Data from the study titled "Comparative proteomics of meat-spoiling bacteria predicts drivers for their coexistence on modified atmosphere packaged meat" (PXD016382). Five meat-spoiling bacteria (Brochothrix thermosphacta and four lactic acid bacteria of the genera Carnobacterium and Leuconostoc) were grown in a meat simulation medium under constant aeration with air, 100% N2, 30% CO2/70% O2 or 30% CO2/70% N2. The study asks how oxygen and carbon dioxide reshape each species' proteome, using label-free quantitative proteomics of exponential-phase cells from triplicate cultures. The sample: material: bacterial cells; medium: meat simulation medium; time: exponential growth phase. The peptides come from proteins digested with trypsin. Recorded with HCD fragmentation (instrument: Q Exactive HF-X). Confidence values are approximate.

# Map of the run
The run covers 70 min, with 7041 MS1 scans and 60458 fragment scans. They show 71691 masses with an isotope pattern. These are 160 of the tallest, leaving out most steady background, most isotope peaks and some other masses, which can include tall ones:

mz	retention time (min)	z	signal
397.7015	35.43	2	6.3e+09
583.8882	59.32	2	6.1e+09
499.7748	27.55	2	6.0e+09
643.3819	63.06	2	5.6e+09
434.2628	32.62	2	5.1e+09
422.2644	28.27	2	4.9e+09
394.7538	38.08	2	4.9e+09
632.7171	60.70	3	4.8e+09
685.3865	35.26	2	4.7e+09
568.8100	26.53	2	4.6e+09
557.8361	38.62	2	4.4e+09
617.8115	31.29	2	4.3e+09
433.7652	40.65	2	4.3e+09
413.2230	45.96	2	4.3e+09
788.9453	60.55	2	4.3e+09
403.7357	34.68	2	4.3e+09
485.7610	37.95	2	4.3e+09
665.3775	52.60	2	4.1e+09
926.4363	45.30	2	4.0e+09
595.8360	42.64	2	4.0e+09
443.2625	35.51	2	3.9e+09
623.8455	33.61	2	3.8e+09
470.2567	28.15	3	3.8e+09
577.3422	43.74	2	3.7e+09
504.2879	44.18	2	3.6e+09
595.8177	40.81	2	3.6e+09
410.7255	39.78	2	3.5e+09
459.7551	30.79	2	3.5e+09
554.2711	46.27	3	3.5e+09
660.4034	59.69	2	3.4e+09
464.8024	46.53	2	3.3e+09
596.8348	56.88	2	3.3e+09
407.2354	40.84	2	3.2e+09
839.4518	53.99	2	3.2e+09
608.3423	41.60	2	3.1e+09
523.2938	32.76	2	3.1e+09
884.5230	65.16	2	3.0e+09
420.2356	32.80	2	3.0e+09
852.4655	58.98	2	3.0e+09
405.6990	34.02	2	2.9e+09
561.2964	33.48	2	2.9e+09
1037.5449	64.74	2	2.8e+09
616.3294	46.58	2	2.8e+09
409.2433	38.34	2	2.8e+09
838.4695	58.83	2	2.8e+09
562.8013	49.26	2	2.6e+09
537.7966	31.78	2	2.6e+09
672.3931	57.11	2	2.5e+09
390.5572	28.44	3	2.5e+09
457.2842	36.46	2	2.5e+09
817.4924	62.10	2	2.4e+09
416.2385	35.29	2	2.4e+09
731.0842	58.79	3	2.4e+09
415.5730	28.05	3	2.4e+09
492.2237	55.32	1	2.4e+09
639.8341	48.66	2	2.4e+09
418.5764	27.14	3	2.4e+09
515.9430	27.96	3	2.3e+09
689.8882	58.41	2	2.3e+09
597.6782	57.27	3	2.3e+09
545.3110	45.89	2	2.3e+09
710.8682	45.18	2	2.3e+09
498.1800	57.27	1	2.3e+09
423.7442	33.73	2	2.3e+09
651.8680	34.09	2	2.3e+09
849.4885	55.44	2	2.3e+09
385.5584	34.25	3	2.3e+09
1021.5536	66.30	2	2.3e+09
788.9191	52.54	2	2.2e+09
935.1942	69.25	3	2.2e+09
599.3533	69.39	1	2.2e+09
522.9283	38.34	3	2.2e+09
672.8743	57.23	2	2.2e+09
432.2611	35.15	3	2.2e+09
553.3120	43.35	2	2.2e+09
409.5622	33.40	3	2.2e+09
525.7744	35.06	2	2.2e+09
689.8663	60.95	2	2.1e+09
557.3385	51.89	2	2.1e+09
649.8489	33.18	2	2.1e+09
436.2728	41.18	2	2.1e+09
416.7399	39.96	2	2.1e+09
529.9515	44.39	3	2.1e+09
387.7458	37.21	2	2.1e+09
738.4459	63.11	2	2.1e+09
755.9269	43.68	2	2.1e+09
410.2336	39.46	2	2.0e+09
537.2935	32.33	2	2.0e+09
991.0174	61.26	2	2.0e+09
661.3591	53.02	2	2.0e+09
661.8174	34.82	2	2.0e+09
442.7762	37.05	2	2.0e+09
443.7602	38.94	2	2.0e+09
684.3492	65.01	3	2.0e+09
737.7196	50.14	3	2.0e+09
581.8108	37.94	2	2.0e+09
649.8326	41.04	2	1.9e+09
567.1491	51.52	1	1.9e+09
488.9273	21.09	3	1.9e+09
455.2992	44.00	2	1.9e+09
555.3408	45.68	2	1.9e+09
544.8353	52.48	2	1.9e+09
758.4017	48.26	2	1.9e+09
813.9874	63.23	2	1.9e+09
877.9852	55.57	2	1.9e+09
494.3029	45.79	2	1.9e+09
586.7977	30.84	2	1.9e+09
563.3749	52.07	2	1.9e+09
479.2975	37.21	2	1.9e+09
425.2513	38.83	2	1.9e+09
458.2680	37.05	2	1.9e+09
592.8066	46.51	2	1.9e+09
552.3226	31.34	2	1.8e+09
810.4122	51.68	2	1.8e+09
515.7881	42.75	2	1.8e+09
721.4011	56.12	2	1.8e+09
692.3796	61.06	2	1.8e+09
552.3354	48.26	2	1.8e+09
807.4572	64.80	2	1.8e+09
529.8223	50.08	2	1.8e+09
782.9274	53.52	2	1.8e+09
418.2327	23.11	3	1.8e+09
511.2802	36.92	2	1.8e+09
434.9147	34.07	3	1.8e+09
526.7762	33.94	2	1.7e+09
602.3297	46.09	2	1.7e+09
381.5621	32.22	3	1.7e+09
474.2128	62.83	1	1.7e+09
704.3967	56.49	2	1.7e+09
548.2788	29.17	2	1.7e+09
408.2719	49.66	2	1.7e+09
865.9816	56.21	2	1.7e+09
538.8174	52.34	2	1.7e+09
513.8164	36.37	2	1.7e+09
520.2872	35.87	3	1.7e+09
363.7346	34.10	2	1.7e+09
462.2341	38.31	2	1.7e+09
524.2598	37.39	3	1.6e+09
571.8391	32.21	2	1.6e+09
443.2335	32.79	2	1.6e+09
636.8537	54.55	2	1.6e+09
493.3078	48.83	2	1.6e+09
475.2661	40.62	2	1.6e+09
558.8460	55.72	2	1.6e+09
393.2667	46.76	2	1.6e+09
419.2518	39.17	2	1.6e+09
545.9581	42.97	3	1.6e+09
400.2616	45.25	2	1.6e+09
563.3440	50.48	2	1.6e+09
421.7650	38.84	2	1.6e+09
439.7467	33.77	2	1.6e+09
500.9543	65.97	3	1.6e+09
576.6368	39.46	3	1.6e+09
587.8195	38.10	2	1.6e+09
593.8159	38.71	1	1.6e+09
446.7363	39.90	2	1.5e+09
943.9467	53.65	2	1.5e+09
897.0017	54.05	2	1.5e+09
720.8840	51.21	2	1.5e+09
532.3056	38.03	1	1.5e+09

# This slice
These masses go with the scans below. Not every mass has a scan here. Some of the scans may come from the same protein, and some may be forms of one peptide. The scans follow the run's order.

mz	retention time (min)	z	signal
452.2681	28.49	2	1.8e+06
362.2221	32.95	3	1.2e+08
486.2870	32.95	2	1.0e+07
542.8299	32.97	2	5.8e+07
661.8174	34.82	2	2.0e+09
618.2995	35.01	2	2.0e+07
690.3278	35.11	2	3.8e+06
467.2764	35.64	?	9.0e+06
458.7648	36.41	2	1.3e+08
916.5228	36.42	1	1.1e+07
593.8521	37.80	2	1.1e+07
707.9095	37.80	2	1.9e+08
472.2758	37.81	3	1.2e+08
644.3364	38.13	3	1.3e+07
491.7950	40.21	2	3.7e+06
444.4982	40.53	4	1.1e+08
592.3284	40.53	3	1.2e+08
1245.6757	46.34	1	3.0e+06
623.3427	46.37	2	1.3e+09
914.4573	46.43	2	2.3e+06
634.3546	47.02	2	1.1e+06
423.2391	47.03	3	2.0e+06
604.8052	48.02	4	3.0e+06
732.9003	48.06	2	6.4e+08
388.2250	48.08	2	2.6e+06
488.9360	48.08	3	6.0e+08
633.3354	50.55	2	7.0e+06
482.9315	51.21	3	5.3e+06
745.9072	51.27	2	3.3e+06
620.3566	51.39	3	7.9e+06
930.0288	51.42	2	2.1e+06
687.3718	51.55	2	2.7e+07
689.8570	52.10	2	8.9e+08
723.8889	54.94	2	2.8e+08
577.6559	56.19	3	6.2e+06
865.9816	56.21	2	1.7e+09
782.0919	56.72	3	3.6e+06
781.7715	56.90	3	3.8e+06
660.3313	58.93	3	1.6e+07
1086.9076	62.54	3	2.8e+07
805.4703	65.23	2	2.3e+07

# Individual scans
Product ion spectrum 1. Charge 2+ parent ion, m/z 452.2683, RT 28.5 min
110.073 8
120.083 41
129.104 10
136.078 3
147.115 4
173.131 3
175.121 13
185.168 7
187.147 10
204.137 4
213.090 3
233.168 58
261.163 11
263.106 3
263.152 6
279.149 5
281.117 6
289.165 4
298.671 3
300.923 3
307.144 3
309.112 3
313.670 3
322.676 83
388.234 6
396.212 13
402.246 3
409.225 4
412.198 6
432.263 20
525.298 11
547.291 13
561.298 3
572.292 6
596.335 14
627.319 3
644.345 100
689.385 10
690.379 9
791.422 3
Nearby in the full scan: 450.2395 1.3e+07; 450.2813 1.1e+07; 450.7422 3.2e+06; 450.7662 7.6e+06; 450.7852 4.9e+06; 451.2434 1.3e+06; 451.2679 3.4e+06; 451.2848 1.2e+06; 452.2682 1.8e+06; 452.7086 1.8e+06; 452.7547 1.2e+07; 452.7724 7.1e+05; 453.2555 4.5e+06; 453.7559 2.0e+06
Peaks accounted for:
- 147.115: y1+
- 187.147: a2+
- 204.137: y2+
- 561.298: y5+
- 689.385: y6+
Putative peptide: TLKDLEGK (0.90)
Source protein: Chaperone protein DnaK (dnaK, A0A1D2KP24)

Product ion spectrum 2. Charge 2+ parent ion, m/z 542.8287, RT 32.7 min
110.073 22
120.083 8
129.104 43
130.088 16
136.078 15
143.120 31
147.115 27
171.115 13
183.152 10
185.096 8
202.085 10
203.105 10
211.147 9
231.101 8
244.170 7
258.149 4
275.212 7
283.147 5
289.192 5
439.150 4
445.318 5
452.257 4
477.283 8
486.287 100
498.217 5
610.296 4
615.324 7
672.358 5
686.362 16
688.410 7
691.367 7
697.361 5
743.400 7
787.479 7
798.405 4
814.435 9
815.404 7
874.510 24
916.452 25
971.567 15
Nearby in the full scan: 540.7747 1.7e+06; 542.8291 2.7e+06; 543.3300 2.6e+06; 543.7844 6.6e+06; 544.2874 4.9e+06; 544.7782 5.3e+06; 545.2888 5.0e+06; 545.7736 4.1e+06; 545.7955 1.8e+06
Peaks accounted for:
- 129.104: y1-H2O+
- 130.088: y1-NH3+
- 147.115: y1+
- 183.152: a2+
- 185.096: PS internal
- 211.147: b2+
- 275.212: y2+
- 445.318: y4+
- 477.283: y9-H2O++
- 486.287: y9++
- 688.410: y6+
- 787.479: y7+
- 874.510: y8+
- 971.567: y9+
Putative peptide: IPSVQDAVKK (0.99)
Source protein: Chaperone protein DnaK (dnaK, A0A1D2KP24)
Probable second peptide in the scan: AVTEAYYAAK [z=2] - b2+ 171.115, y3+ 289.192, y4+ 452.257, y5+ 615.324, y6+ 686.362, y7+ 815.404, y8+ 916.452

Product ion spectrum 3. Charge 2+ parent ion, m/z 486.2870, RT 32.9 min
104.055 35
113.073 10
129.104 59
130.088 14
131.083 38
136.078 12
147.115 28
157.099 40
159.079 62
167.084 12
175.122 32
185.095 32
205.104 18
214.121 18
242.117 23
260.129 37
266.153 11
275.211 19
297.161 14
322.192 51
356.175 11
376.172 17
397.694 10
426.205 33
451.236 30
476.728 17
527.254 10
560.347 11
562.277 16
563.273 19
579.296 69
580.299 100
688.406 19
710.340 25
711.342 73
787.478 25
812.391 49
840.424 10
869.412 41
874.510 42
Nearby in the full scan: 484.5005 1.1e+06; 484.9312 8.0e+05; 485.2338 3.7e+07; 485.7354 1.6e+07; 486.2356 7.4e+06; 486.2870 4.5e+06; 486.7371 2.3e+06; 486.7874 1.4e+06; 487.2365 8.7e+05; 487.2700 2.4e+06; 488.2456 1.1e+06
Against scan 2, the neutral mass is about 113.08 Da lighter. The two peak together, so the shorter may have broken off the longer in the ion source. Shared peaks include that scan's y1+, y2+, y6+, y7+ and y8+.
Peaks accounted for:
- 129.104: y1-H2O+
- 130.088: y1-NH3+
- 147.115: y1+
- 157.099: a2+
- 167.084: b2-H2O+
- 185.095: b2+
- 266.153: b3-H2O+
- 275.211: y2+
- 527.254: b5+
- 560.347: y5+
- 688.406: y6+
- 787.478: y7+
- 874.510: y8+
Putative peptide: PSVQDAVKK (0.99)
Source protein: Chaperone protein DnaK (dnaK, A0A1D2KP24)

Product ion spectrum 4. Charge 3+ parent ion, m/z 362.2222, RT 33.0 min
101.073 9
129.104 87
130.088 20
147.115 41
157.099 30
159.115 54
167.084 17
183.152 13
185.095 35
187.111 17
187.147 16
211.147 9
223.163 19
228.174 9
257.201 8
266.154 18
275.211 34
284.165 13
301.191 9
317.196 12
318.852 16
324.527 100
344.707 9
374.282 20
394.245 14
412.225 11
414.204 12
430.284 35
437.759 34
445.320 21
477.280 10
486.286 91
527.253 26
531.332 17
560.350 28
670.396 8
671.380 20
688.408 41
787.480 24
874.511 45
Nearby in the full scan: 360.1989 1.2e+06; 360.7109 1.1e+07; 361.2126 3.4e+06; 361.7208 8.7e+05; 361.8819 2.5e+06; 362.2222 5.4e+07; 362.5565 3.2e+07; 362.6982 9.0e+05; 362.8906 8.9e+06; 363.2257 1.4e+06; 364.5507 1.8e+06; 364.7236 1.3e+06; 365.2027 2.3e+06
Same neutral mass as scan 2, at another charge and at about the same time. Recurring here: that scan's b2+, y1+, y2+, y4+, y6+, y7+, y8+ and y9++.
Peaks accounted for:
- 101.073: immonium Q
- 129.104: y1-H2O+
- 130.088: y1-NH3+
- 147.115: y1+
- 157.099: PS-CO internal
- 159.115: SV-CO internal
- 167.084: PS-H2O internal
- 183.152: a2+
- 185.095: PS internal
- 187.111: SV internal
- 211.147: b2+
- 223.163: y4++
- 228.174: VK internal
- 257.201: y2-H2O+
- 266.154: PSV-H2O internal
- 275.211: y2+
- 284.165: PSV internal
- 324.527: y9+++
- 344.707: y6++
- 374.282: y3+
- 394.245: y7++
- 412.225: PSVQ internal
- 414.204: VQDA internal
- 437.759: y8++
- 445.320: y4+
- 477.280: y9-H2O++
- 486.286: y9++
- 527.253: PSVQD internal
- 560.350: y5+
- 670.396: y6-H2O+
- 671.380: y6-NH3+
- 688.408: y6+
- 787.480: y7+
- 874.511: y8+
Putative peptide: IPSVQDAVKK (0.99)
Source protein: Chaperone protein DnaK (dnaK, A0A1D2KP24)

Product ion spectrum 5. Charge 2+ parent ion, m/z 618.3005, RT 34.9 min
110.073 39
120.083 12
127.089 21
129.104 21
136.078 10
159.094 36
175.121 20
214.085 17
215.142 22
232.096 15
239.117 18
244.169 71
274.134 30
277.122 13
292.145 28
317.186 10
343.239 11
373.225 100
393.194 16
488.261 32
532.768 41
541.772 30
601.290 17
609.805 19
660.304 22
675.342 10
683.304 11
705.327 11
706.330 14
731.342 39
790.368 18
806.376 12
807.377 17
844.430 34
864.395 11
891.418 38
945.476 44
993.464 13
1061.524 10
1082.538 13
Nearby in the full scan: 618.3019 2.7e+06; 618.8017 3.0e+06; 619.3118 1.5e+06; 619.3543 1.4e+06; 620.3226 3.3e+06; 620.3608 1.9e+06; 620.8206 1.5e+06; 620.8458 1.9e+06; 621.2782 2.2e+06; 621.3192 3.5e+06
Peaks accounted for:
- 175.121: y1+
- 214.085: b3-H2O+
- 232.096: b3+
- 675.342: y5+
- 790.368: y6+
- 891.418: y7+
- 1061.524: y9+
Putative peptide: SSGLTDEEIER (0.90)
Source protein: Chaperone protein DnaK (dnaK, A0A1D2KP24)

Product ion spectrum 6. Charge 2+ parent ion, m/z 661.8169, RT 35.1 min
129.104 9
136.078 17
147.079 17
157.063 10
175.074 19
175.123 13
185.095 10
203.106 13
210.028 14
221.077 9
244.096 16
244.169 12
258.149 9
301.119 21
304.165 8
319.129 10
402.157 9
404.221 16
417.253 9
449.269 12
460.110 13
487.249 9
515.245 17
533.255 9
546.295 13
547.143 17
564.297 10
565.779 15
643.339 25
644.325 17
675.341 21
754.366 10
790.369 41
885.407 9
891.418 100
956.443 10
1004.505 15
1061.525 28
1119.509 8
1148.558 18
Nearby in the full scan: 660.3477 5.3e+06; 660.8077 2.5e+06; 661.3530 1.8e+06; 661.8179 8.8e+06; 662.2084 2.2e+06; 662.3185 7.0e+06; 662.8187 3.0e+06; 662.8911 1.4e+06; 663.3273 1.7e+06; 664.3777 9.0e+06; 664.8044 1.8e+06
Relative to scan 5, this peptide measures about 87.03 Da heavier. Shared peaks include scan 5's y1+, y5+, y6+, y7+ and y9+. Shifted by that mass: that scan's b3+ to 319.129 (b4+ here).
Peaks accounted for:
- 147.079: a2+
- 157.063: b2-H2O+
- 175.074: b2+
- 175.123: y1+
- 244.096: b3-H2O+
- 258.149: SGL internal
- 301.119: b4-H2O+
- 304.165: y2+
- 319.129: b4+
- 417.253: y3+
- 546.295: y4+
- 565.779: y10-H2O++
- 675.341: y5+
- 790.369: y6+
- 891.418: y7+
- 1004.505: y8+
- 1061.525: y9+
- 1148.558: y10+
Putative peptide: SSSGLTDEEIER (0.99)
Source protein: Chaperone protein DnaK (dnaK, A0A1D2KP24)

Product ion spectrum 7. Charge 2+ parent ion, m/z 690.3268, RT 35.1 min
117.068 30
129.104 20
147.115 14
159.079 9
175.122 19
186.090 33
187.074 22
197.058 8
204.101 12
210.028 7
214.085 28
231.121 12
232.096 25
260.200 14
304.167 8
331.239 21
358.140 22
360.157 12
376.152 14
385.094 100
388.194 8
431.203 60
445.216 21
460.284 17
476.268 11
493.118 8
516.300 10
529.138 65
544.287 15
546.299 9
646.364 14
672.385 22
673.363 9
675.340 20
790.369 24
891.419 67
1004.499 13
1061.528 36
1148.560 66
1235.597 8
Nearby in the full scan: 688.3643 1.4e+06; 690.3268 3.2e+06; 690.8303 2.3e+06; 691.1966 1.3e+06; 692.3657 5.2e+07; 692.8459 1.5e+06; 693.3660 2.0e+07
Relative to scan 6, this peptide measures about 57.02 Da heavier. Shared peaks include that scan's y2+, y4+, y5+, y6+, y7+, y8+, y9+ and y10+. Moved by the same mass: that scan's b2+ to 232.096, b4+ to 376.152.
Peaks accounted for:
- 117.068: a1+
- 175.122: y1+
- 204.101: a2+
- 214.085: b2-H2O+
- 232.096: b2+
- 304.167: y2+
- 358.140: b4-H2O+
- 376.152: b4+
- 546.299: y4+
- 675.340: y5+
- 790.369: y6+
- 891.419: y7+
- 1004.499: y8+
- 1061.528: y9+
- 1148.560: y10+
- 1235.597: y11+
Putative peptide: (cam)-SSSGLTDEEIER (0.85); else another sequence or form (0.15)
Source protein: Chaperone protein DnaK (dnaK, A0A1D2KP24)

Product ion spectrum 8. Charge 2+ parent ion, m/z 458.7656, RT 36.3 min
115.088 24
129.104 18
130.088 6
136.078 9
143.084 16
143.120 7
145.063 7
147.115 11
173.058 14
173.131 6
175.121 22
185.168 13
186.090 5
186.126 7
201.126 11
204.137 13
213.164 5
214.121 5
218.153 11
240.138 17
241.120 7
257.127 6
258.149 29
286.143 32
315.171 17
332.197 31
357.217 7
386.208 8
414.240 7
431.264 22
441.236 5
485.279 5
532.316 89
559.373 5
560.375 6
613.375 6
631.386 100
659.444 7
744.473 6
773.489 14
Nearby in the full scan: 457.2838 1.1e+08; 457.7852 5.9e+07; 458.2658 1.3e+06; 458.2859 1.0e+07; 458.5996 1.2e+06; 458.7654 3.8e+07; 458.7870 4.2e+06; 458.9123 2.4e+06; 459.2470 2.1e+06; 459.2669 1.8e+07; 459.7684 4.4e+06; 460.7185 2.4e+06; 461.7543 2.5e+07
Peaks accounted for:
- 129.104: y1-H2O+
- 130.088: y1-NH3+
- 145.063: a2+
- 147.115: y1+
- 173.058: b2+
- 185.168: IV-CO internal
- 186.090: NA internal
- 186.126: VN-CO internal
- 201.126: y2-NH3+
- 213.164: IV internal
- 214.121: VN internal
- 218.153: y2+
- 258.149: a3+
- 286.143: b3+
- 315.171: y3-NH3+
- 332.197: y3+
- 386.208: TVNA internal
- 414.240: y4-NH3+
- 431.264: y4+
- 532.316: y5+
- 613.375: y6-H2O+
- 631.386: y6+
- 744.473: y7+
Putative peptide: N(deam)GIVTVNAK (0.98)
Source protein: Chaperone protein DnaK (dnaK, A0A1D2KP24)

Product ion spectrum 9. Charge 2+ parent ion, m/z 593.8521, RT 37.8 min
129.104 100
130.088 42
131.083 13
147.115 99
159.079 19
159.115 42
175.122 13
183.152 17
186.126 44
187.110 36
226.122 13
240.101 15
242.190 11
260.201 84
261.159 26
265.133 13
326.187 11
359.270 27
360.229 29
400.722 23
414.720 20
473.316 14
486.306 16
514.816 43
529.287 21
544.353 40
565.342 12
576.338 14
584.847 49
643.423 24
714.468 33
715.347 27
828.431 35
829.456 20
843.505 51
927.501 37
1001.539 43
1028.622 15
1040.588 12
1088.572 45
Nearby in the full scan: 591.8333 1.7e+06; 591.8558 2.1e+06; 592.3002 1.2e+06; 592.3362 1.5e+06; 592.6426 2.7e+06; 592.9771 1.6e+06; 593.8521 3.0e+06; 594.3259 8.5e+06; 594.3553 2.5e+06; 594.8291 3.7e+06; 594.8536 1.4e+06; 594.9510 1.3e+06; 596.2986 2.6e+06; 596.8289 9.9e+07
Peaks accounted for:
- 129.104: y1-H2O+
- 130.088: y1-NH3+
- 131.083: a2+
- 147.115: y1+
- 159.079: b2+
- 186.126: GK internal
- 242.190: y2-H2O+
- 260.201: y2+
- 326.187: b4-H2O+
- 359.270: y3+
- 414.720: b8++
- 486.306: y8++
- 514.816: y9++
- 565.342: y10++
- 584.847: precursor-H2O++
- 714.468: y6+
- 715.347: b7+
- 828.431: b8+
- 843.505: y7+
- 927.501: b9+
- 1028.622: y9+
- 1040.588: b10+
Putative peptide: GTGKEQNIVIK (0.99)
Source protein: Chaperone protein DnaK (dnaK, A0A1D2KP24)

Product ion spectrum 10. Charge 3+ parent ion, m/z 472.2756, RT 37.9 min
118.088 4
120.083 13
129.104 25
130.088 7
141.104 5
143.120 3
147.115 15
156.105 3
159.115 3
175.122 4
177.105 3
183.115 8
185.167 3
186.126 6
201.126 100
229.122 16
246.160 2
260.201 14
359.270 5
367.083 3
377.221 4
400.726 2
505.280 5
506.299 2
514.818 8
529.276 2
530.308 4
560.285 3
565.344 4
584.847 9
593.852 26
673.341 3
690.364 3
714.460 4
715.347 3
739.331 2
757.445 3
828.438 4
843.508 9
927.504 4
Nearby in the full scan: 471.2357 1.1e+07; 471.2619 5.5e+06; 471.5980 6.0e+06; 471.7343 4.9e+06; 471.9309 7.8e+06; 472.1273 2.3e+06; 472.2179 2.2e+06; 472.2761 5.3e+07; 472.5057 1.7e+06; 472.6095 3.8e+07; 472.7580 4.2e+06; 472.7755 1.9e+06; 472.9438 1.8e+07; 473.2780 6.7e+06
Compared with scan 9, this peptide measures about 228.12 Da heavier. The two peak together, so the shorter may have broken off the longer in the ion source. Recurring here: scan 9's y1+, y2+, y3+, y6+, y7+, y9++ and y10++.
Peaks accounted for:
- 129.104: y1-H2O+
- 130.088: y1-NH3+
- 147.115: y1+
- 186.126: GK internal
- 201.126: a2+
- 229.122: b2+
- 260.201: y2+
- 359.270: y3+
- 506.299: y9-NH3++
- 514.818: y9++
- 565.344: y10++
- 584.847: y11-H2O++
- 593.852: y11++
- 714.460: y6+
- 843.508: y7+
Putative peptide: DLGTGKEQNIVIK (0.99)
Source protein: Chaperone protein DnaK (dnaK, A0A1D2KP24)

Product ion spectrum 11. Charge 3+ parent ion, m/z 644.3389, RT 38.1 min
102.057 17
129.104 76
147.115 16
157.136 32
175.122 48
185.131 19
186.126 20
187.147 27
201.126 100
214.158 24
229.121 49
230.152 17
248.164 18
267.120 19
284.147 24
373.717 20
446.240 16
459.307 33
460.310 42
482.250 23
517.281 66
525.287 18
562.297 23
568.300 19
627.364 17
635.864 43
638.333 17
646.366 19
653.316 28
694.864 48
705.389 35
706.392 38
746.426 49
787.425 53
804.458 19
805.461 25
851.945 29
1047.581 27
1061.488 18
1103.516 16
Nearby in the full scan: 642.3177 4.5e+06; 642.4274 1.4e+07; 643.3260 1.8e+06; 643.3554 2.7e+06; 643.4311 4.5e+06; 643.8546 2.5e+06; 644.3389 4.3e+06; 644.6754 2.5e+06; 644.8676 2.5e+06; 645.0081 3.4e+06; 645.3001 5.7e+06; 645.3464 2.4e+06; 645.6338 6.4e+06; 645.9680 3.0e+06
Peaks accounted for:
- 102.057: immonium E
- 175.122: y1+
- 186.126: GK internal
- 201.126: a2+
- 229.121: b2+
- 230.152: TK internal
- 373.717: y7++
- 446.240: y4+
- 517.281: y5+
- 525.287: y15+++
- 568.300: y16+++
- 627.364: y6-H2O+
- 638.333: precursor-H2O+++
- 694.864: y13++
- 746.426: y7+
- 787.425: y15++
- 851.945: y16++
Putative peptide: DLEGKVDAEEVTKAEAAR (0.90)
Source protein: Chaperone protein DnaK (dnaK, A0A1D2KP24)

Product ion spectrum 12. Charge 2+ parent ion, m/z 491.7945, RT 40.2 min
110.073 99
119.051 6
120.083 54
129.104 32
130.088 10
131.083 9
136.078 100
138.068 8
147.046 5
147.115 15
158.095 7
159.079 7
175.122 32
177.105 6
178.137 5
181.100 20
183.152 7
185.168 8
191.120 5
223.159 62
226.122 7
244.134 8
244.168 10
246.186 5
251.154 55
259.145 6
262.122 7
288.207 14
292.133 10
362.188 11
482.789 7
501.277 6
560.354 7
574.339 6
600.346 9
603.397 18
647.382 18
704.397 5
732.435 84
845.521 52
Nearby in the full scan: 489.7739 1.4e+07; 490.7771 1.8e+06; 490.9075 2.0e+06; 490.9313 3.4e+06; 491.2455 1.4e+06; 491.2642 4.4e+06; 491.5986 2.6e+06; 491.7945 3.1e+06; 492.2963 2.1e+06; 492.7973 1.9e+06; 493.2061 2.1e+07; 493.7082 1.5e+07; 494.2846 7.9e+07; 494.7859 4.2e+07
Peaks accounted for:
- 110.073: immonium H
- 158.095: y1-NH3+
- 175.122: y1+
- 223.159: a2+
- 251.154: b2+
- 259.145: y2-NH3+
- 362.188: b3-H2O+
- 482.789: precursor-H2O++
- 732.435: y6+
- 845.521: y7+
Putative peptide: HLEITLTR (0.30); else another sequence or form (0.70)
Source protein: Chaperone protein DnaK (dnaK, A0A1D2KP24), if the peptide is right

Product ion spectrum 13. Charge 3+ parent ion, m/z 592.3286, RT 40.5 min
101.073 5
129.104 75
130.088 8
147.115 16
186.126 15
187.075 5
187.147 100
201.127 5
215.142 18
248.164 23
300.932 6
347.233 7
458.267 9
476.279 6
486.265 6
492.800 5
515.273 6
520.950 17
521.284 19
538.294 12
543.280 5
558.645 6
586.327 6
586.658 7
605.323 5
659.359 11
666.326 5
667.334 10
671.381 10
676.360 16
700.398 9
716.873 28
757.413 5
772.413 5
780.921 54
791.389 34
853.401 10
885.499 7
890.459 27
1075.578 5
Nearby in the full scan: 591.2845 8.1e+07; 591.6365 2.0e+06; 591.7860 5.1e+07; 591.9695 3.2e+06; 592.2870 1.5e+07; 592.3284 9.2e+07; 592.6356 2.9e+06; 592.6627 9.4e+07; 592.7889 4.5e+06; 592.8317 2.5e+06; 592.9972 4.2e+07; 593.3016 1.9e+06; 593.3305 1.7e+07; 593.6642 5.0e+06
Peaks accounted for:
- 129.104: y1-H2O+
- 130.088: y1-NH3+
- 147.115: y1+
- 186.126: GK internal
- 187.075: EG internal
- 187.147: a2+
- 201.127: VT internal
- 215.142: b2+
- 248.164: y2+
- 347.233: y3+
- 458.267: b4+
- 476.279: y4+
- 486.265: KDLE internal
- 492.800: b9++
- 520.950: y14+++
- 521.284: y14+++ isotope
- 538.294: y10++
- 558.645: y15+++
- 586.327: precursor-H2O+++
- 586.658: precursor-NH3+++
- 605.323: y5+
- 659.359: y12++
- 676.360: y6+
- 700.398: b6+
- 716.873: y13++
- 757.413: b7+
- 772.413: y14-NH3++
- 780.921: y14++
- 791.389: y7+
- 890.459: y8+
- 1075.578: y10+
Putative peptide: TLKDLEGKVDAEEVTK (0.99)
Source protein: Chaperone protein DnaK (dnaK, A0A1D2KP24)

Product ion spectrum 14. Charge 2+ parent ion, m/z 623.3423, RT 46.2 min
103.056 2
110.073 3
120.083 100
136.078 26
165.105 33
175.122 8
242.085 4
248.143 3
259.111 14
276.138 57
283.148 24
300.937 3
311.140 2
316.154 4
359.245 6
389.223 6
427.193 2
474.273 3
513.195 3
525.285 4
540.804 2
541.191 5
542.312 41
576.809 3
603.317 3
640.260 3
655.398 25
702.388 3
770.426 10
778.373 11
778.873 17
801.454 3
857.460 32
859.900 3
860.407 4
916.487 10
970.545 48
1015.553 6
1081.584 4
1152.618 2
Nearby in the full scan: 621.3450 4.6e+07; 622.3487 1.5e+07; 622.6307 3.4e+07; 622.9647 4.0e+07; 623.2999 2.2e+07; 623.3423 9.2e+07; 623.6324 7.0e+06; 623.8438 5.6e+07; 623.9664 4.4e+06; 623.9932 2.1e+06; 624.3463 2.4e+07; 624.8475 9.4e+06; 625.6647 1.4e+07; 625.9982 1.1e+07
Peaks accounted for:
- 120.083: immonium F
- 175.122: y1+
- 248.143: a2+
- 259.111: b2-NH3+
- 276.138: b2+
- 316.154: LSD internal
- 389.223: b3+
- 525.285: y5-NH3+
- 540.804: y10-H2O++
- 542.312: y5+
- 655.398: y6+
- 770.426: y7+
- 857.460: y8+
- 970.545: y9+
- 1081.584: y10-NH3+
Putative peptide: FQLSDIPAAQR (0.99)
Source protein: Chaperone protein DnaK (dnaK, A0A1D2KP24)
Probable second peptide in the scan: FYGGC(cam)EHVDVVEDIAR [z=3] - y3+ 359.245, y4+ 474.273, y5+ 603.317, y6+ 702.388, y7+ 801.454, y8+ 916.487, y9+ 1015.553, y10+ 1152.618

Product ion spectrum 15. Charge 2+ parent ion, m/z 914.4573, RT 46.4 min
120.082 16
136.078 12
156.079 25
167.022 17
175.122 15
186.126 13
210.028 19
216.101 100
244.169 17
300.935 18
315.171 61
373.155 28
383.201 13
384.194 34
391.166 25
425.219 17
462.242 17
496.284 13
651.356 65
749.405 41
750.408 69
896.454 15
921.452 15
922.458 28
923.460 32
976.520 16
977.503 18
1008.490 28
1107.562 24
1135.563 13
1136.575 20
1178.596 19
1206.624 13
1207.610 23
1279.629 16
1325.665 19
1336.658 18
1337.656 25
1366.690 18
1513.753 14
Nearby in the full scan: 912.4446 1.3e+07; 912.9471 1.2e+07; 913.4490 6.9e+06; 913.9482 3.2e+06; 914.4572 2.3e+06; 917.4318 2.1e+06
Peaks accounted for:
- 120.082: immonium F
- 156.079: y1+
- 216.101: b2+
- 315.171: b3+
- 383.201: PAVD internal
- 384.194: y3+
- 462.242: b4+
- 496.284: PAVDI internal
- 651.356: y6+
- 1008.490: y9+
- 1107.562: y10+
- 1178.596: y11+
- 1366.690: y13+
- 1513.753: y14+
Putative peptide: SQVFSTAVDNQPAVDIH (0.99)
Source protein: Chaperone protein DnaK (dnaK, A0A1D2KP24)

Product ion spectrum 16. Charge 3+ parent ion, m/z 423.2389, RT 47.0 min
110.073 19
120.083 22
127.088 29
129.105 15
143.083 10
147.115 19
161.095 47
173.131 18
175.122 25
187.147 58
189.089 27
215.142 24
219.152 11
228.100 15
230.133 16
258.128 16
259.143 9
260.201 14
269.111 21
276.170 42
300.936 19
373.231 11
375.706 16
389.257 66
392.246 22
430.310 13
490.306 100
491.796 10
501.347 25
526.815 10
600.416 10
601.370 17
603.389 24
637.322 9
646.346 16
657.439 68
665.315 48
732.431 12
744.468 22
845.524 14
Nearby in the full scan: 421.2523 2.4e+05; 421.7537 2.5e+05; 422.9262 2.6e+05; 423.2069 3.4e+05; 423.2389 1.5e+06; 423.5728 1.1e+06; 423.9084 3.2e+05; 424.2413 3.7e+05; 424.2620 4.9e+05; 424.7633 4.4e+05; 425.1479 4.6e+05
Peaks accounted for:
- 110.073: immonium H
- 127.088: a2+
- 175.122: y1+
- 187.147: IT-CO internal
- 215.142: IT internal
- 258.128: a3+
- 259.143: y2-NH3+
- 269.111: MH internal
- 276.170: y2+
- 389.257: y3+
- 490.306: y4+
- 491.796: y8++
- 603.389: y5+
- 637.322: a6+
- 665.315: b6+
- 732.431: y6+
- 845.524: y7+
Putative peptide: GPMHLEITLTR (0.99)
Source protein: Chaperone protein DnaK (dnaK, A0A1D2KP24)

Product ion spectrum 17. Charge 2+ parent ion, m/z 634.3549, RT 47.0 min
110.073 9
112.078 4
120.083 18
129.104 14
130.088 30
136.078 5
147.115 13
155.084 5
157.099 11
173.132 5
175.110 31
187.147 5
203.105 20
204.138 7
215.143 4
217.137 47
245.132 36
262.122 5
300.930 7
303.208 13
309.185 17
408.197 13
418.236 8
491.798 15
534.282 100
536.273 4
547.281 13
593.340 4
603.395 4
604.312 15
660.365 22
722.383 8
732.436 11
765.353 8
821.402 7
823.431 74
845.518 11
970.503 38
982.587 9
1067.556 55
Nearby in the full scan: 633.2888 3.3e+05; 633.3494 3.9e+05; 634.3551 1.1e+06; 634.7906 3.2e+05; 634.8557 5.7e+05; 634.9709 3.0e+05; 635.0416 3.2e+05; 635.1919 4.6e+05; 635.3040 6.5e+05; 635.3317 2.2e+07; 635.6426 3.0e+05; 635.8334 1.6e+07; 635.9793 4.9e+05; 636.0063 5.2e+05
Same neutral mass as scan 16, at another charge and at about the same time. Shared peaks include scan 16's y5+, y6+, y7+ and y8++.
Peaks accounted for:
- 110.073: immonium H
- 155.084: b2+
- 491.798: y8++
- 536.273: b5+
- 603.395: y5+
- 732.436: y6+
- 845.518: y7+
- 982.587: y8+
Putative peptide: GPMHLEITLTR (0.90)
Source protein: Chaperone protein DnaK (dnaK, A0A1D2KP24)

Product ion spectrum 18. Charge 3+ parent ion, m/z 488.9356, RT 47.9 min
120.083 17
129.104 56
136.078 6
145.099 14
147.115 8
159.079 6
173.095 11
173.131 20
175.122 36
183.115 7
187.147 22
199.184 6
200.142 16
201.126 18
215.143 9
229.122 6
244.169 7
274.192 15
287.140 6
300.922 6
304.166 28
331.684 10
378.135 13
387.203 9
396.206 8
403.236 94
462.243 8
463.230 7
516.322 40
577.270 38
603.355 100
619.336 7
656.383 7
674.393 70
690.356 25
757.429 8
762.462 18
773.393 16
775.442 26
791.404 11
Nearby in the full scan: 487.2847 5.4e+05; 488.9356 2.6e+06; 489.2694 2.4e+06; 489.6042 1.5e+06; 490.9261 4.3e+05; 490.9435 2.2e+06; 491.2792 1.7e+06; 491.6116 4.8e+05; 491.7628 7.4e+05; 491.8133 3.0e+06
Peaks accounted for:
- 120.083: immonium F
- 145.099: TA-CO internal
- 159.079: AS internal
- 173.095: TA internal
- 173.131: SL-CO internal
- 175.122: y1+
- 183.115: b2-NH3+
- 187.147: IT-CO internal
- 200.142: b2+
- 201.126: SL internal
- 215.143: IT internal
- 229.122: DI internal
- 287.140: y2-NH3+
- 304.166: y2+
- 378.135: FDD internal
- 387.203: b7-H2O++
- 396.206: b7++
- 403.236: y3+
- 462.243: b4+
- 516.322: y4+
- 577.270: b5+
- 603.355: y5+
- 656.383: y6-H2O+
- 674.393: y6+
- 690.356: b6+
- 757.429: y7-H2O+
- 773.393: b7-H2O+
- 775.442: y7+
- 791.404: b7+
Putative peptide: AKFDDITASLVER (0.99)
Source protein: Chaperone protein DnaK (dnaK, A0A1D2KP24)

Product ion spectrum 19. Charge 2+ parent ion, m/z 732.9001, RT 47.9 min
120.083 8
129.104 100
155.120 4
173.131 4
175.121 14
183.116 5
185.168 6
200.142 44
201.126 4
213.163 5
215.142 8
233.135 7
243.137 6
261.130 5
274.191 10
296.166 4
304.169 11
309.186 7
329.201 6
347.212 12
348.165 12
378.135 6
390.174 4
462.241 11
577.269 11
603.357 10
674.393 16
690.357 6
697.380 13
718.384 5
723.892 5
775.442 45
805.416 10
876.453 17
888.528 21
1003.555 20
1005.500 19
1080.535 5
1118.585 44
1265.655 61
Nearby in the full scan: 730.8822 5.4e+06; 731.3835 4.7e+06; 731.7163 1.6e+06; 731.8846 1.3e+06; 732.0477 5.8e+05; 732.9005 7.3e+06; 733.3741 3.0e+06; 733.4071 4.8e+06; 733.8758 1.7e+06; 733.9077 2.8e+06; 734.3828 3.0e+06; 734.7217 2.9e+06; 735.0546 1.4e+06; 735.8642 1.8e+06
Same neutral mass as scan 18, at another charge and at about the same time. Shared peaks include scan 18's b4+, b5+, b6+, y1+, y2+, y5+, y6+ and y7+.
Peaks accounted for:
- 120.083: immonium F
- 175.121: y1+
- 183.116: b2-NH3+
- 185.168: LV-CO internal
- 200.142: b2+
- 213.163: LV internal
- 215.142: IT internal
- 304.169: y2+
- 329.201: b3-H2O+
- 347.212: b3+
- 378.135: FDD internal
- 462.241: b4+
- 577.269: b5+
- 603.357: y5+
- 674.393: y6+
- 690.357: b6+
- 697.380: y12++
- 723.892: precursor-H2O++
- 775.442: y7+
- 888.528: y8+
- 1003.555: y9+
- 1118.585: y10+
- 1265.655: y11+
Putative peptide: AKFDDITASLVER (0.99)
Source protein: Chaperone protein DnaK (dnaK, A0A1D2KP24)
Probable second peptide in the scan: SLM(ox)IEASSIEDVR [z=2] - b2+ 201.126, y2+ 274.191, b3+ 348.165, y6+ 718.384, y7+ 805.416, y8+ 876.453, y9+ 1005.500

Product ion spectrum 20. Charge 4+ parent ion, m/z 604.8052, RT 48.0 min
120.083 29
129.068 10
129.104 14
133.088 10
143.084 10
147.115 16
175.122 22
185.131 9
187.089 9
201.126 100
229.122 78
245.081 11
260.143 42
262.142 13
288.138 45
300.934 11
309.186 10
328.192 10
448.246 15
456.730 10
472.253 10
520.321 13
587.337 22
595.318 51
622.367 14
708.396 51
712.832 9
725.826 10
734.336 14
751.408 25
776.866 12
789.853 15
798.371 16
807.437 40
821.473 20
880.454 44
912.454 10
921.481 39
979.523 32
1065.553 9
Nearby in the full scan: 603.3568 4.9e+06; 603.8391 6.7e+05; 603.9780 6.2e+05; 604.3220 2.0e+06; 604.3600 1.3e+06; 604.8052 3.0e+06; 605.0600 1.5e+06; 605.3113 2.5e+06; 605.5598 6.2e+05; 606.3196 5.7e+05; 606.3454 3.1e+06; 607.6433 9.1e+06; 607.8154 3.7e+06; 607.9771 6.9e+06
Peaks accounted for:
- 120.083: immonium F
- 129.104: y1-H2O+
- 147.115: y1+
- 262.142: y2+
- 448.246: y4+
- 595.318: y5+
- 708.396: y6+
- 725.826: b12-NH3++
- 734.336: b12++
- 789.853: b13-NH3++
- 798.371: b13++
- 821.473: y7+
Putative peptide: (carb)-HKEEVDTRNEADQLIFSVDK (0.30); else another sequence or form (0.70)
Source protein: Chaperone protein DnaK (dnaK, A0A1D2KP24), if the peptide is right

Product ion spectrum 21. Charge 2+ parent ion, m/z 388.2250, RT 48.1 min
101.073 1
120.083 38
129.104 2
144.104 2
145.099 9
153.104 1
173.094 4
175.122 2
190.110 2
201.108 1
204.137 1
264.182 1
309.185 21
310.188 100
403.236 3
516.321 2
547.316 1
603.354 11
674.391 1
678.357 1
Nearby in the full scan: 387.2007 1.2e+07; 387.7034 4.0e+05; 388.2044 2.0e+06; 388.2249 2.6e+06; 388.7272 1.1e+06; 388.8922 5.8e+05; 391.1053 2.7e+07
Compared with scan 18, the neutral mass is about 689.35 Da lighter. The two peak together, so the shorter may have broken off the longer in the ion source. Recurring here: that scan's y1+, y3+, y4+, y5+ and y6+.
Peaks accounted for:
- 145.099: a2+
- 173.094: b2+
- 175.122: y1+
- 403.236: y3+
- 516.321: y4+
- 603.354: y5+
- 674.391: y6+
Putative peptide: TASLVER (0.90)
Source protein: Chaperone protein DnaK (dnaK, A0A1D2KP24)

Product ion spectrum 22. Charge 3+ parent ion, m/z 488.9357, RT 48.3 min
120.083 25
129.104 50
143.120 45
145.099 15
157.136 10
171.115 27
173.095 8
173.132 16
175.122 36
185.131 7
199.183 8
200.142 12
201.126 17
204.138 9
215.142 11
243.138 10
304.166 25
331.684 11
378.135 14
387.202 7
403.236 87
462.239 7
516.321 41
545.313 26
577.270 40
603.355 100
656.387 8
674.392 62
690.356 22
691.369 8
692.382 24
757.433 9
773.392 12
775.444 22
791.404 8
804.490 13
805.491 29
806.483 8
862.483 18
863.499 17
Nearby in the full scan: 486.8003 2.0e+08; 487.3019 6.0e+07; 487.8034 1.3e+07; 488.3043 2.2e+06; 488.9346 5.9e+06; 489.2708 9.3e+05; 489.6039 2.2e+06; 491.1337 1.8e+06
Same precursor as scan 18 and at about the same time. Shared peaks include scan 18's b7+, y1+, y2+, y3+, y4+, y5+, y6+ and y7+.
Peaks accounted for:
- 120.083: immonium F
- 145.099: TA-CO internal
- 173.095: TA internal
- 173.132: SL-CO internal
- 175.122: y1+
- 200.142: b2+
- 201.126: SL internal
- 215.142: IT internal
- 304.166: y2+
- 378.135: FDD internal
- 387.202: b7-H2O++
- 403.236: y3+
- 462.239: b4+
- 516.321: y4+
- 577.270: b5+
- 603.355: y5+
- 656.387: y6-H2O+
- 674.392: y6+
- 690.356: b6+
- 757.433: y7-H2O+
- 773.392: b7-H2O+
- 775.444: y7+
- 791.404: b7+
Putative peptide: AKFDDITASLVER (0.99)
Source protein: Chaperone protein DnaK (dnaK, A0A1D2KP24)

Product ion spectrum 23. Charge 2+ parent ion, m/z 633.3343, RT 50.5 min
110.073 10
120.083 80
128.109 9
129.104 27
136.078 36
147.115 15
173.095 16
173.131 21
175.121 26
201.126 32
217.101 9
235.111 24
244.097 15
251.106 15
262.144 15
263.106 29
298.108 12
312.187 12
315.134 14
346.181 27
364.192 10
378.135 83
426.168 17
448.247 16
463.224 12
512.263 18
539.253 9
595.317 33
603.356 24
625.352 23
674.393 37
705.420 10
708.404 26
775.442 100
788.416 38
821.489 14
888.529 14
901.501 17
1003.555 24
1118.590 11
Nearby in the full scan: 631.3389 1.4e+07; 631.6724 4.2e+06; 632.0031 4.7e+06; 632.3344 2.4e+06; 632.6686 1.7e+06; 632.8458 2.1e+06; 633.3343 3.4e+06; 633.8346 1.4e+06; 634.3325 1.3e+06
Relative to scan 18, the neutral mass is about 199.13 Da lighter. Shared peaks include scan 18's y1+, y5+, y6+ and y7+. Shifted by that mass: that scan's b4+ to 263.106 (b2+ here), b5+ to 378.135 (b3+ here).
Peaks accounted for:
- 120.083: immonium F
- 173.095: TA internal
- 173.131: SL-CO internal
- 175.121: y1+
- 201.126: SL internal
- 235.111: a2+
- 263.106: b2+
- 378.135: b3+
- 603.356: y5+
- 674.393: y6+
- 775.442: y7+
- 888.529: y8+
- 1003.555: y9+
- 1118.590: y10+
Putative peptide: FDDITASLVER (0.99)
Source protein: Chaperone protein DnaK (dnaK, A0A1D2KP24)

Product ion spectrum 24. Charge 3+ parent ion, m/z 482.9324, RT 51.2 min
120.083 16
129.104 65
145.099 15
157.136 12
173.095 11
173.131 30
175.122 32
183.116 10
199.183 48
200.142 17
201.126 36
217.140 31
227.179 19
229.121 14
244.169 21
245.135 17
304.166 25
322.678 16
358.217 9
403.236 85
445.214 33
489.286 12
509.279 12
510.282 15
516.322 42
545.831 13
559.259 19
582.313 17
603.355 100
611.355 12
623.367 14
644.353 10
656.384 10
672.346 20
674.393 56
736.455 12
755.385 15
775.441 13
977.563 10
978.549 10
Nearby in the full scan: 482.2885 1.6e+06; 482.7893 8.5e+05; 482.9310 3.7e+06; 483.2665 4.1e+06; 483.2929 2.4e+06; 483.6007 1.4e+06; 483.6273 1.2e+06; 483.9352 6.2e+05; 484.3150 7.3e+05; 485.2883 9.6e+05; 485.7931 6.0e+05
Peaks accounted for:
- 120.083: immonium F
- 145.099: TA-CO internal
- 173.095: TA internal
- 173.131: SL-CO internal
- 175.122: y1+
- 183.116: b2-NH3+
- 200.142: b2+
- 201.126: SL internal
- 229.121: VE internal
- 304.166: y2+
- 403.236: y3+
- 445.214: b4-NH3+
- 516.322: y4+
- 559.259: b5+
- 603.355: y5+
- 644.353: a6+
- 656.384: y6-H2O+
- 672.346: b6+
- 674.393: y6+
- 755.385: b7-H2O+
- 775.441: y7+
Putative peptide: AKFDD(-h2o)ITASLVER (0.45); else AKFD(-h2o)DITASLVER (0.40)
Source protein: Chaperone protein DnaK (dnaK, A0A1D2KP24)

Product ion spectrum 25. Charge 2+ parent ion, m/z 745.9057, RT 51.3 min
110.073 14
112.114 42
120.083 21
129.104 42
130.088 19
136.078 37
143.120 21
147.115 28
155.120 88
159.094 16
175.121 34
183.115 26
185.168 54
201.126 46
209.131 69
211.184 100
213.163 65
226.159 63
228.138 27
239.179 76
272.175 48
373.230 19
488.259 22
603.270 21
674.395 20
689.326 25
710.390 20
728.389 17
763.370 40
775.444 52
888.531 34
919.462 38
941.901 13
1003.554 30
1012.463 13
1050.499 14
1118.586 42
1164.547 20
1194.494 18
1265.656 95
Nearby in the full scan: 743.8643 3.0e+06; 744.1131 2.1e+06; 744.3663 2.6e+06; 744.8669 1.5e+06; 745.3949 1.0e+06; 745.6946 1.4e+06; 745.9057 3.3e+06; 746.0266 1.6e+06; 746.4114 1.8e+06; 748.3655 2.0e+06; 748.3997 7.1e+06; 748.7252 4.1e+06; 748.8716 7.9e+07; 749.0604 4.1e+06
Relative to scan 19, this peptide measures about 26.01 Da heavier. The peaks in common include scan 19's y1+, y6+, y7+, y8+, y9+, y10+ and y11+. Shifted by that mass: that scan's b2+ to 226.159, b3+ to 373.230, b4+ to 488.259.
Peaks accounted for:
- 120.083: immonium F
- 175.121: y1+
- 209.131: b2-NH3+
- 226.159: b2+
- 373.230: b3+
- 488.259: b4+
- 674.395: y6+
- 775.444: y7+
- 888.531: y8+
- 1003.554: y9+
- 1118.586: y10+
- 1265.656: y11+
Putative peptide: (+26)-AKFDDITASLVER (0.80); else another sequence or form (0.20)
Source protein: Chaperone protein DnaK (dnaK, A0A1D2KP24), if the peptide is right

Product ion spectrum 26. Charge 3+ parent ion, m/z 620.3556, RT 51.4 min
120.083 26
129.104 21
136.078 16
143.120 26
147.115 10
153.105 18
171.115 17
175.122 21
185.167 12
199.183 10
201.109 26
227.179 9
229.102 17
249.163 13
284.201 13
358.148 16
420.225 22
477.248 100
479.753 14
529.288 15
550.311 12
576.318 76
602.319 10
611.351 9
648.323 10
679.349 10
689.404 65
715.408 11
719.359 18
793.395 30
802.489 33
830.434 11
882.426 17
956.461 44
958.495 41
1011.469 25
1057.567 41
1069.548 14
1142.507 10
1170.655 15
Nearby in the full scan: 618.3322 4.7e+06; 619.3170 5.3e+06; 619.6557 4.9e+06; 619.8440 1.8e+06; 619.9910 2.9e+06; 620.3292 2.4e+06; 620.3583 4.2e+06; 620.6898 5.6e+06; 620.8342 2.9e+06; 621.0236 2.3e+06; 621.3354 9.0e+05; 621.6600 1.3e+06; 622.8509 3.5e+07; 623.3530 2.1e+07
Peaks accounted for:
- 175.122: y1+
- 199.183: IL-CO internal
- 227.179: IL internal
- 420.225: y4+
- 477.248: y5+
- 479.753: b9++
- 529.288: b10++
- 576.318: y6+
- 602.319: b6+
- 689.404: y7+
- 715.408: b7+
- 802.489: y8+
- 830.434: b8+
- 958.495: b9+
- 1057.567: b10+
- 1170.655: b11+
Putative peptide: KLSASDIDQVILVGGSTR (0.99)
Source protein: Chaperone protein DnaK (dnaK, A0A1D2KP24)

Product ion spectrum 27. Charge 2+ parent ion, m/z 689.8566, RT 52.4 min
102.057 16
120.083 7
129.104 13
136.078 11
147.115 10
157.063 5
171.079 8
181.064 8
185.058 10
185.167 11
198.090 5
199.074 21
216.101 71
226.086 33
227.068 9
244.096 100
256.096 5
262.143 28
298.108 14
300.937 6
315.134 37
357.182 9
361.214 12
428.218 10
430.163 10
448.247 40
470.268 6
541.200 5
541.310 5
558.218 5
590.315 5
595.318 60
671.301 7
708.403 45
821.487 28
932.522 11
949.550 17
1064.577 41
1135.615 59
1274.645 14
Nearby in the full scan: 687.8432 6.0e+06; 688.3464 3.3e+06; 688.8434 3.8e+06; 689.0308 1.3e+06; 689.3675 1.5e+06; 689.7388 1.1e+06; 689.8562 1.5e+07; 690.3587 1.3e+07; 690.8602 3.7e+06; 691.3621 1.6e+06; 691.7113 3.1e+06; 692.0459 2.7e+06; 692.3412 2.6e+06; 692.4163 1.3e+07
Peaks accounted for:
- 102.057: immonium E
- 120.083: immonium F
- 129.104: y1-H2O+
- 147.115: y1+
- 216.101: a2+
- 226.086: b2-H2O+
- 227.068: b2-NH3+
- 244.096: b2+
- 262.143: y2+
- 298.108: b3-NH3+
- 315.134: b3+
- 357.182: DQL internal
- 361.214: y3+
- 428.218: ADQL internal
- 430.163: b4+
- 448.247: y4+
- 470.268: DQLI internal
- 541.200: b5-NH3+
- 558.218: b5+
- 595.318: y5+
- 708.403: y6+
- 821.487: y7+
- 932.522: y8-NH3+
- 949.550: y8+
- 1064.577: y9+
- 1135.615: y10+
Putative peptide: NEADQLIFSVDK (0.99)
Source protein: Chaperone protein DnaK (dnaK, A0A1D2KP24)

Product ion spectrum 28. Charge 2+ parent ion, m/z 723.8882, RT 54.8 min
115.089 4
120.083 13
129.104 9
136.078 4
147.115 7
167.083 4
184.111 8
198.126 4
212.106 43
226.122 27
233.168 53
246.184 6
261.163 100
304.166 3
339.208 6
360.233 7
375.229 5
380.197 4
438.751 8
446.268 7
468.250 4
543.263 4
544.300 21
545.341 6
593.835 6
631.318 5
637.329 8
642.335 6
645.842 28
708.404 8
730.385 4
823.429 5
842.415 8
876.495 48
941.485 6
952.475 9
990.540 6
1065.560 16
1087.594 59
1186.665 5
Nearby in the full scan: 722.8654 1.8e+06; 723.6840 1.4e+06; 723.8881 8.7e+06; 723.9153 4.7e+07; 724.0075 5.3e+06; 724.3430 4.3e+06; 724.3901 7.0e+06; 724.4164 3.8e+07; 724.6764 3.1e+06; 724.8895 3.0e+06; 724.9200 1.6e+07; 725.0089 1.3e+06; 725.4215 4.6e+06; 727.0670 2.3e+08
Peaks accounted for:
- 120.083: immonium F
- 129.104: a2+
- 147.115: y1+
- 375.229: y3+
- 637.329: y5+
- 645.842: y11++
- 823.429: y7+
- 952.475: y8+
- 1065.560: y9+
Putative peptide: GVPQIEVSFDIDK (0.99)
Source protein: Chaperone protein DnaK (dnaK, A0A1D2KP24)

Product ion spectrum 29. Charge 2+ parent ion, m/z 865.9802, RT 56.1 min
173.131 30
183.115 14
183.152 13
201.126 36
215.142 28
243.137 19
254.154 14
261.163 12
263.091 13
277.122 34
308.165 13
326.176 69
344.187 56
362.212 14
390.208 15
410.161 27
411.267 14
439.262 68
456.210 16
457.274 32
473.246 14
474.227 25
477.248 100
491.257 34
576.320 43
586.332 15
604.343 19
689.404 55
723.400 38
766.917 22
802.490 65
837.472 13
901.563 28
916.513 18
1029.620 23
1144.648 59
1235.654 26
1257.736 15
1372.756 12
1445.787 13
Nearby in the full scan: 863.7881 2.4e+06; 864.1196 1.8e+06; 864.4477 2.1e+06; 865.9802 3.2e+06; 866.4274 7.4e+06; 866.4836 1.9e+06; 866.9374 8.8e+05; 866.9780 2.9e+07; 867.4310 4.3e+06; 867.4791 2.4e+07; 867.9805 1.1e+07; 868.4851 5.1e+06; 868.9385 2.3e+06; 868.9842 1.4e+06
Relative to scan 26, this peptide measures about 128.10 Da lighter. Recurring here: that scan's y5+, y6+, y7+ and y8+. Moved by the same mass: scan 26's b6+ to 474.227 (b5+ here).
Peaks accounted for:
- 173.131: a2+
- 183.115: b2-H2O+
- 201.126: b2+
- 254.154: b3-H2O+
- 474.227: b5+
- 477.248: y5+
- 576.320: y6+
- 689.404: y7+
- 802.490: y8+
- 901.563: y9+
- 1029.620: y10+
- 1144.648: y11+
- 1257.736: y12+
- 1372.756: y13+
Putative peptide: LSASDIDQVILVGGSTR (0.99)
Source protein: Chaperone protein DnaK (dnaK, A0A1D2KP24)

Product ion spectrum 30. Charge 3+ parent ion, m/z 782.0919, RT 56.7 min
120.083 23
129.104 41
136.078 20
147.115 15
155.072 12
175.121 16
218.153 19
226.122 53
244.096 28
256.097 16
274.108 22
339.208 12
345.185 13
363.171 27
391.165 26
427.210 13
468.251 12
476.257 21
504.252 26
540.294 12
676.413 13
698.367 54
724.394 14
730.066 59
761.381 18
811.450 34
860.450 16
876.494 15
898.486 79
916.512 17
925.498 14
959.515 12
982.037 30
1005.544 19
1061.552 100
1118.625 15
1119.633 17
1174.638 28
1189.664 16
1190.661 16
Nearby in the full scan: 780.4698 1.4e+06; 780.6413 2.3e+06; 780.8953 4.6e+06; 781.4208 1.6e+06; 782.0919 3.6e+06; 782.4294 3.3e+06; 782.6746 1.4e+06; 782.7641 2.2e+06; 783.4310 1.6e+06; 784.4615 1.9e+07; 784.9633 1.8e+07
Peaks accounted for:
- 120.083: immonium F
- 129.104: a2+
- 147.115: y1+
- 218.153: y2+
- 339.208: PQI internal
- 468.251: PQIE internal
- 730.066: y20+++
- 925.498: y17++
- 982.037: y18++
Putative peptide: GVPQIEVSFDIDKN(deam)GIVTVNAK (0.35); else GVPQIEVSFDIDKNGIVTVN(deam)AK (0.15); else another sequence or form (0.50)
Source protein: Chaperone protein DnaK (dnaK, A0A1D2KP24), if the peptide is right

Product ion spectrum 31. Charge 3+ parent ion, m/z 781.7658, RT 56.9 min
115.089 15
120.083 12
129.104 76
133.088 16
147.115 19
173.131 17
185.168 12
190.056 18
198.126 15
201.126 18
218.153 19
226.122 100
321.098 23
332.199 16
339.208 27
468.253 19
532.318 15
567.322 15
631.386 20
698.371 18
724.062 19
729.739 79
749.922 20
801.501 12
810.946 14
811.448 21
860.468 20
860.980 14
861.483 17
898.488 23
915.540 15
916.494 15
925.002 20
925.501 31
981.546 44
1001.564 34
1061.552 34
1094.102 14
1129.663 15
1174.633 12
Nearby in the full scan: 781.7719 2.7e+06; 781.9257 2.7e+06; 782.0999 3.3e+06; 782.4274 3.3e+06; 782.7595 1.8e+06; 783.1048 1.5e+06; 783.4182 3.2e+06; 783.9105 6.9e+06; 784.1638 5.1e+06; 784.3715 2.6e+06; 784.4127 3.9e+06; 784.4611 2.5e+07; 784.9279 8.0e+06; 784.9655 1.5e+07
Against scan 8, this peptide measures about 1426.76 Da heavier. Shared peaks include that scan's y1+, y2+, y3+, y5+ and y6+.
Peaks accounted for:
- 120.083: immonium F
- 129.104: a2+
- 147.115: y1+
- 201.126: y2-NH3+
- 218.153: y2+
- 332.199: y3+
- 339.208: PQI internal
- 468.253: PQIE internal
- 532.318: y5+
- 567.322: PQIEV internal
- 631.386: y6+
- 729.739: y20+++
- 801.501: y8+
- 810.946: y15++
- 811.448: y15++ isotope
- 915.540: y9+
- 916.494: y17-NH3++
- 925.002: y17++
- 925.501: y17++ isotope
- 981.546: y18++
- 1094.102: y20++
Putative peptide: GVPQIEVSFDIDKNGIVTVNAK (0.99)
Source protein: Chaperone protein DnaK (dnaK, A0A1D2KP24)

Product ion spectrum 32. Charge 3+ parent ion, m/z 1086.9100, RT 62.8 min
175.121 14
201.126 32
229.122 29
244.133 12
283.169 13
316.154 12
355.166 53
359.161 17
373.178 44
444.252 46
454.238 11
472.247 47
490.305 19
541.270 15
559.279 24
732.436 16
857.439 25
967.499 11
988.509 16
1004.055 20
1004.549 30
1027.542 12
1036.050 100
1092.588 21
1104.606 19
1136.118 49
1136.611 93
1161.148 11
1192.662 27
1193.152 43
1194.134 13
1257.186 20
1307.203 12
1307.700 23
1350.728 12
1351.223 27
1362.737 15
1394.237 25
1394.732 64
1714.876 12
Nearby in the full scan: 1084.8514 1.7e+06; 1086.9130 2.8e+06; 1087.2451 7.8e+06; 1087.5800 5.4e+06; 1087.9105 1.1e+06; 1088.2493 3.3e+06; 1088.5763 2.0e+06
Compared with scan 16, the neutral mass is about 1991.01 Da heavier. The peaks in common include scan 16's y1+, y4+ and y6+.
Peaks accounted for:
- 175.121: y1+
- 201.126: a2+
- 229.122: b2+
- 244.133: SGV internal
- 316.154: b3+
- 355.166: b4-H2O+
- 373.178: b4+
- 444.252: a5+
- 454.238: b5-H2O+
- 472.247: b5+
- 490.305: y4+
- 541.270: b6-H2O+
- 559.279: b6+
- 732.436: y6+
- 857.439: y16++
- 988.509: b10+
- 1004.055: y19-CH4SO++
- 1004.549: y19-CH4SO++ isotope
- 1027.542: y19-NH3++
- 1036.050: y19++
- 1092.588: y20++
- 1136.118: y21++
- 1136.611: y21++ isotope
- 1192.662: y22++
- 1307.203: y24++
- 1307.700: y24++ isotope
- 1350.728: y25++
- 1351.223: y25++ isotope
- 1394.237: y26++
- 1394.732: y26++ isotope
Putative peptide: DLSGVSSTQISLPFITAGSNGPM(ox)HLEITLTR (0.90)
Source protein: Chaperone protein DnaK (dnaK, A0A1D2KP24)

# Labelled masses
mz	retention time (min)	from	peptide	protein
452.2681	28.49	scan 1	TLKDLEGK	dnaK
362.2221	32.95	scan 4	IPSVQDAVKK	dnaK
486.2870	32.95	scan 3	PSVQDAVKK	dnaK
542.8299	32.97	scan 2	IPSVQDAVKK	dnaK
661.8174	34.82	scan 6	SSSGLTDEEIER	dnaK
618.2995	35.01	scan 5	SSGLTDEEIER	dnaK
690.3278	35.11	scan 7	(cam)-SSSGLTDEEIER	dnaK
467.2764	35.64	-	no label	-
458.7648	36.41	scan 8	N(deam)GIVTVNAK	dnaK
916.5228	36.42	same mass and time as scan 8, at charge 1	N(deam)GIVTVNAK	dnaK
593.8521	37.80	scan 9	GTGKEQNIVIK	dnaK
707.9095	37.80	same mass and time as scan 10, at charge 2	DLGTGKEQNIVIK	dnaK
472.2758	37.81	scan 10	DLGTGKEQNIVIK	dnaK
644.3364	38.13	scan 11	DLEGKVDAEEVTKAEAAR	dnaK
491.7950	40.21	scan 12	HLEITLTR (only a guess)	dnaK, if the peptide is right
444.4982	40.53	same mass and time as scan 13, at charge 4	TLKDLEGKVDAEEVTK	dnaK
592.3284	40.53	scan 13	TLKDLEGKVDAEEVTK	dnaK
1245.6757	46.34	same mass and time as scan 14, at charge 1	FQLSDIPAAQR	dnaK
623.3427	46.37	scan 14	FQLSDIPAAQR	dnaK
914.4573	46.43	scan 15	SQVFSTAVDNQPAVDIH	dnaK
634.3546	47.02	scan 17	GPMHLEITLTR	dnaK
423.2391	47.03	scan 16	GPMHLEITLTR	dnaK
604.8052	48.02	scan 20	(carb)-HKEEVDTRNEADQLIFSVDK (only a guess)	dnaK, if the peptide is right
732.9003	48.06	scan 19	AKFDDITASLVER	dnaK
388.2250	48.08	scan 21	TASLVER	dnaK
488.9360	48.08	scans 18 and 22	AKFDDITASLVER	dnaK
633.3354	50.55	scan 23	FDDITASLVER	dnaK
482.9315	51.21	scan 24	AKFDD(-h2o)ITASLVER (site uncertain)	dnaK
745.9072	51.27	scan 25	(+26)-AKFDDITASLVER (uncertain)	dnaK, if the peptide is right
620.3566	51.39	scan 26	KLSASDIDQVILVGGSTR	dnaK
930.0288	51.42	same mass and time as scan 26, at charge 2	KLSASDIDQVILVGGSTR	dnaK
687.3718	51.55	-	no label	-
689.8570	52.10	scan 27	NEADQLIFSVDK	dnaK
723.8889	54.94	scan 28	GVPQIEVSFDIDK	dnaK
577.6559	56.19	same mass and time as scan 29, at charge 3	LSASDIDQVILVGGSTR	dnaK
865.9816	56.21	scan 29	LSASDIDQVILVGGSTR	dnaK
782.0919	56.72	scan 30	GVPQIEVSFDIDKN(deam)GIVTVNAK (only a guess)	dnaK, if the peptide is right
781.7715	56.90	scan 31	GVPQIEVSFDIDKNGIVTVNAK	dnaK
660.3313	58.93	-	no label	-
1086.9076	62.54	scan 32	DLSGVSSTQISLPFITAGSNGPM(ox)HLEITLTR	dnaK
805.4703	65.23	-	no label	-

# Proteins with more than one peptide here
- Scans 1, 2, 3, 4, 5, 6, 7, 8, 9, 10, 11, 13, 14, 15, 16, 17, 18, 19, 21, 22, 23, 24, 26, 27, 28, 29, 31 and 32: 22 peptides of Chaperone protein DnaK (dnaK, A0A1D2KP24). These scans cover residues 242-285, 298-325, 393-409, 427-484 and 507-539 of its 612 residues. Scans 12, 20, 25 and 30 may belong here too.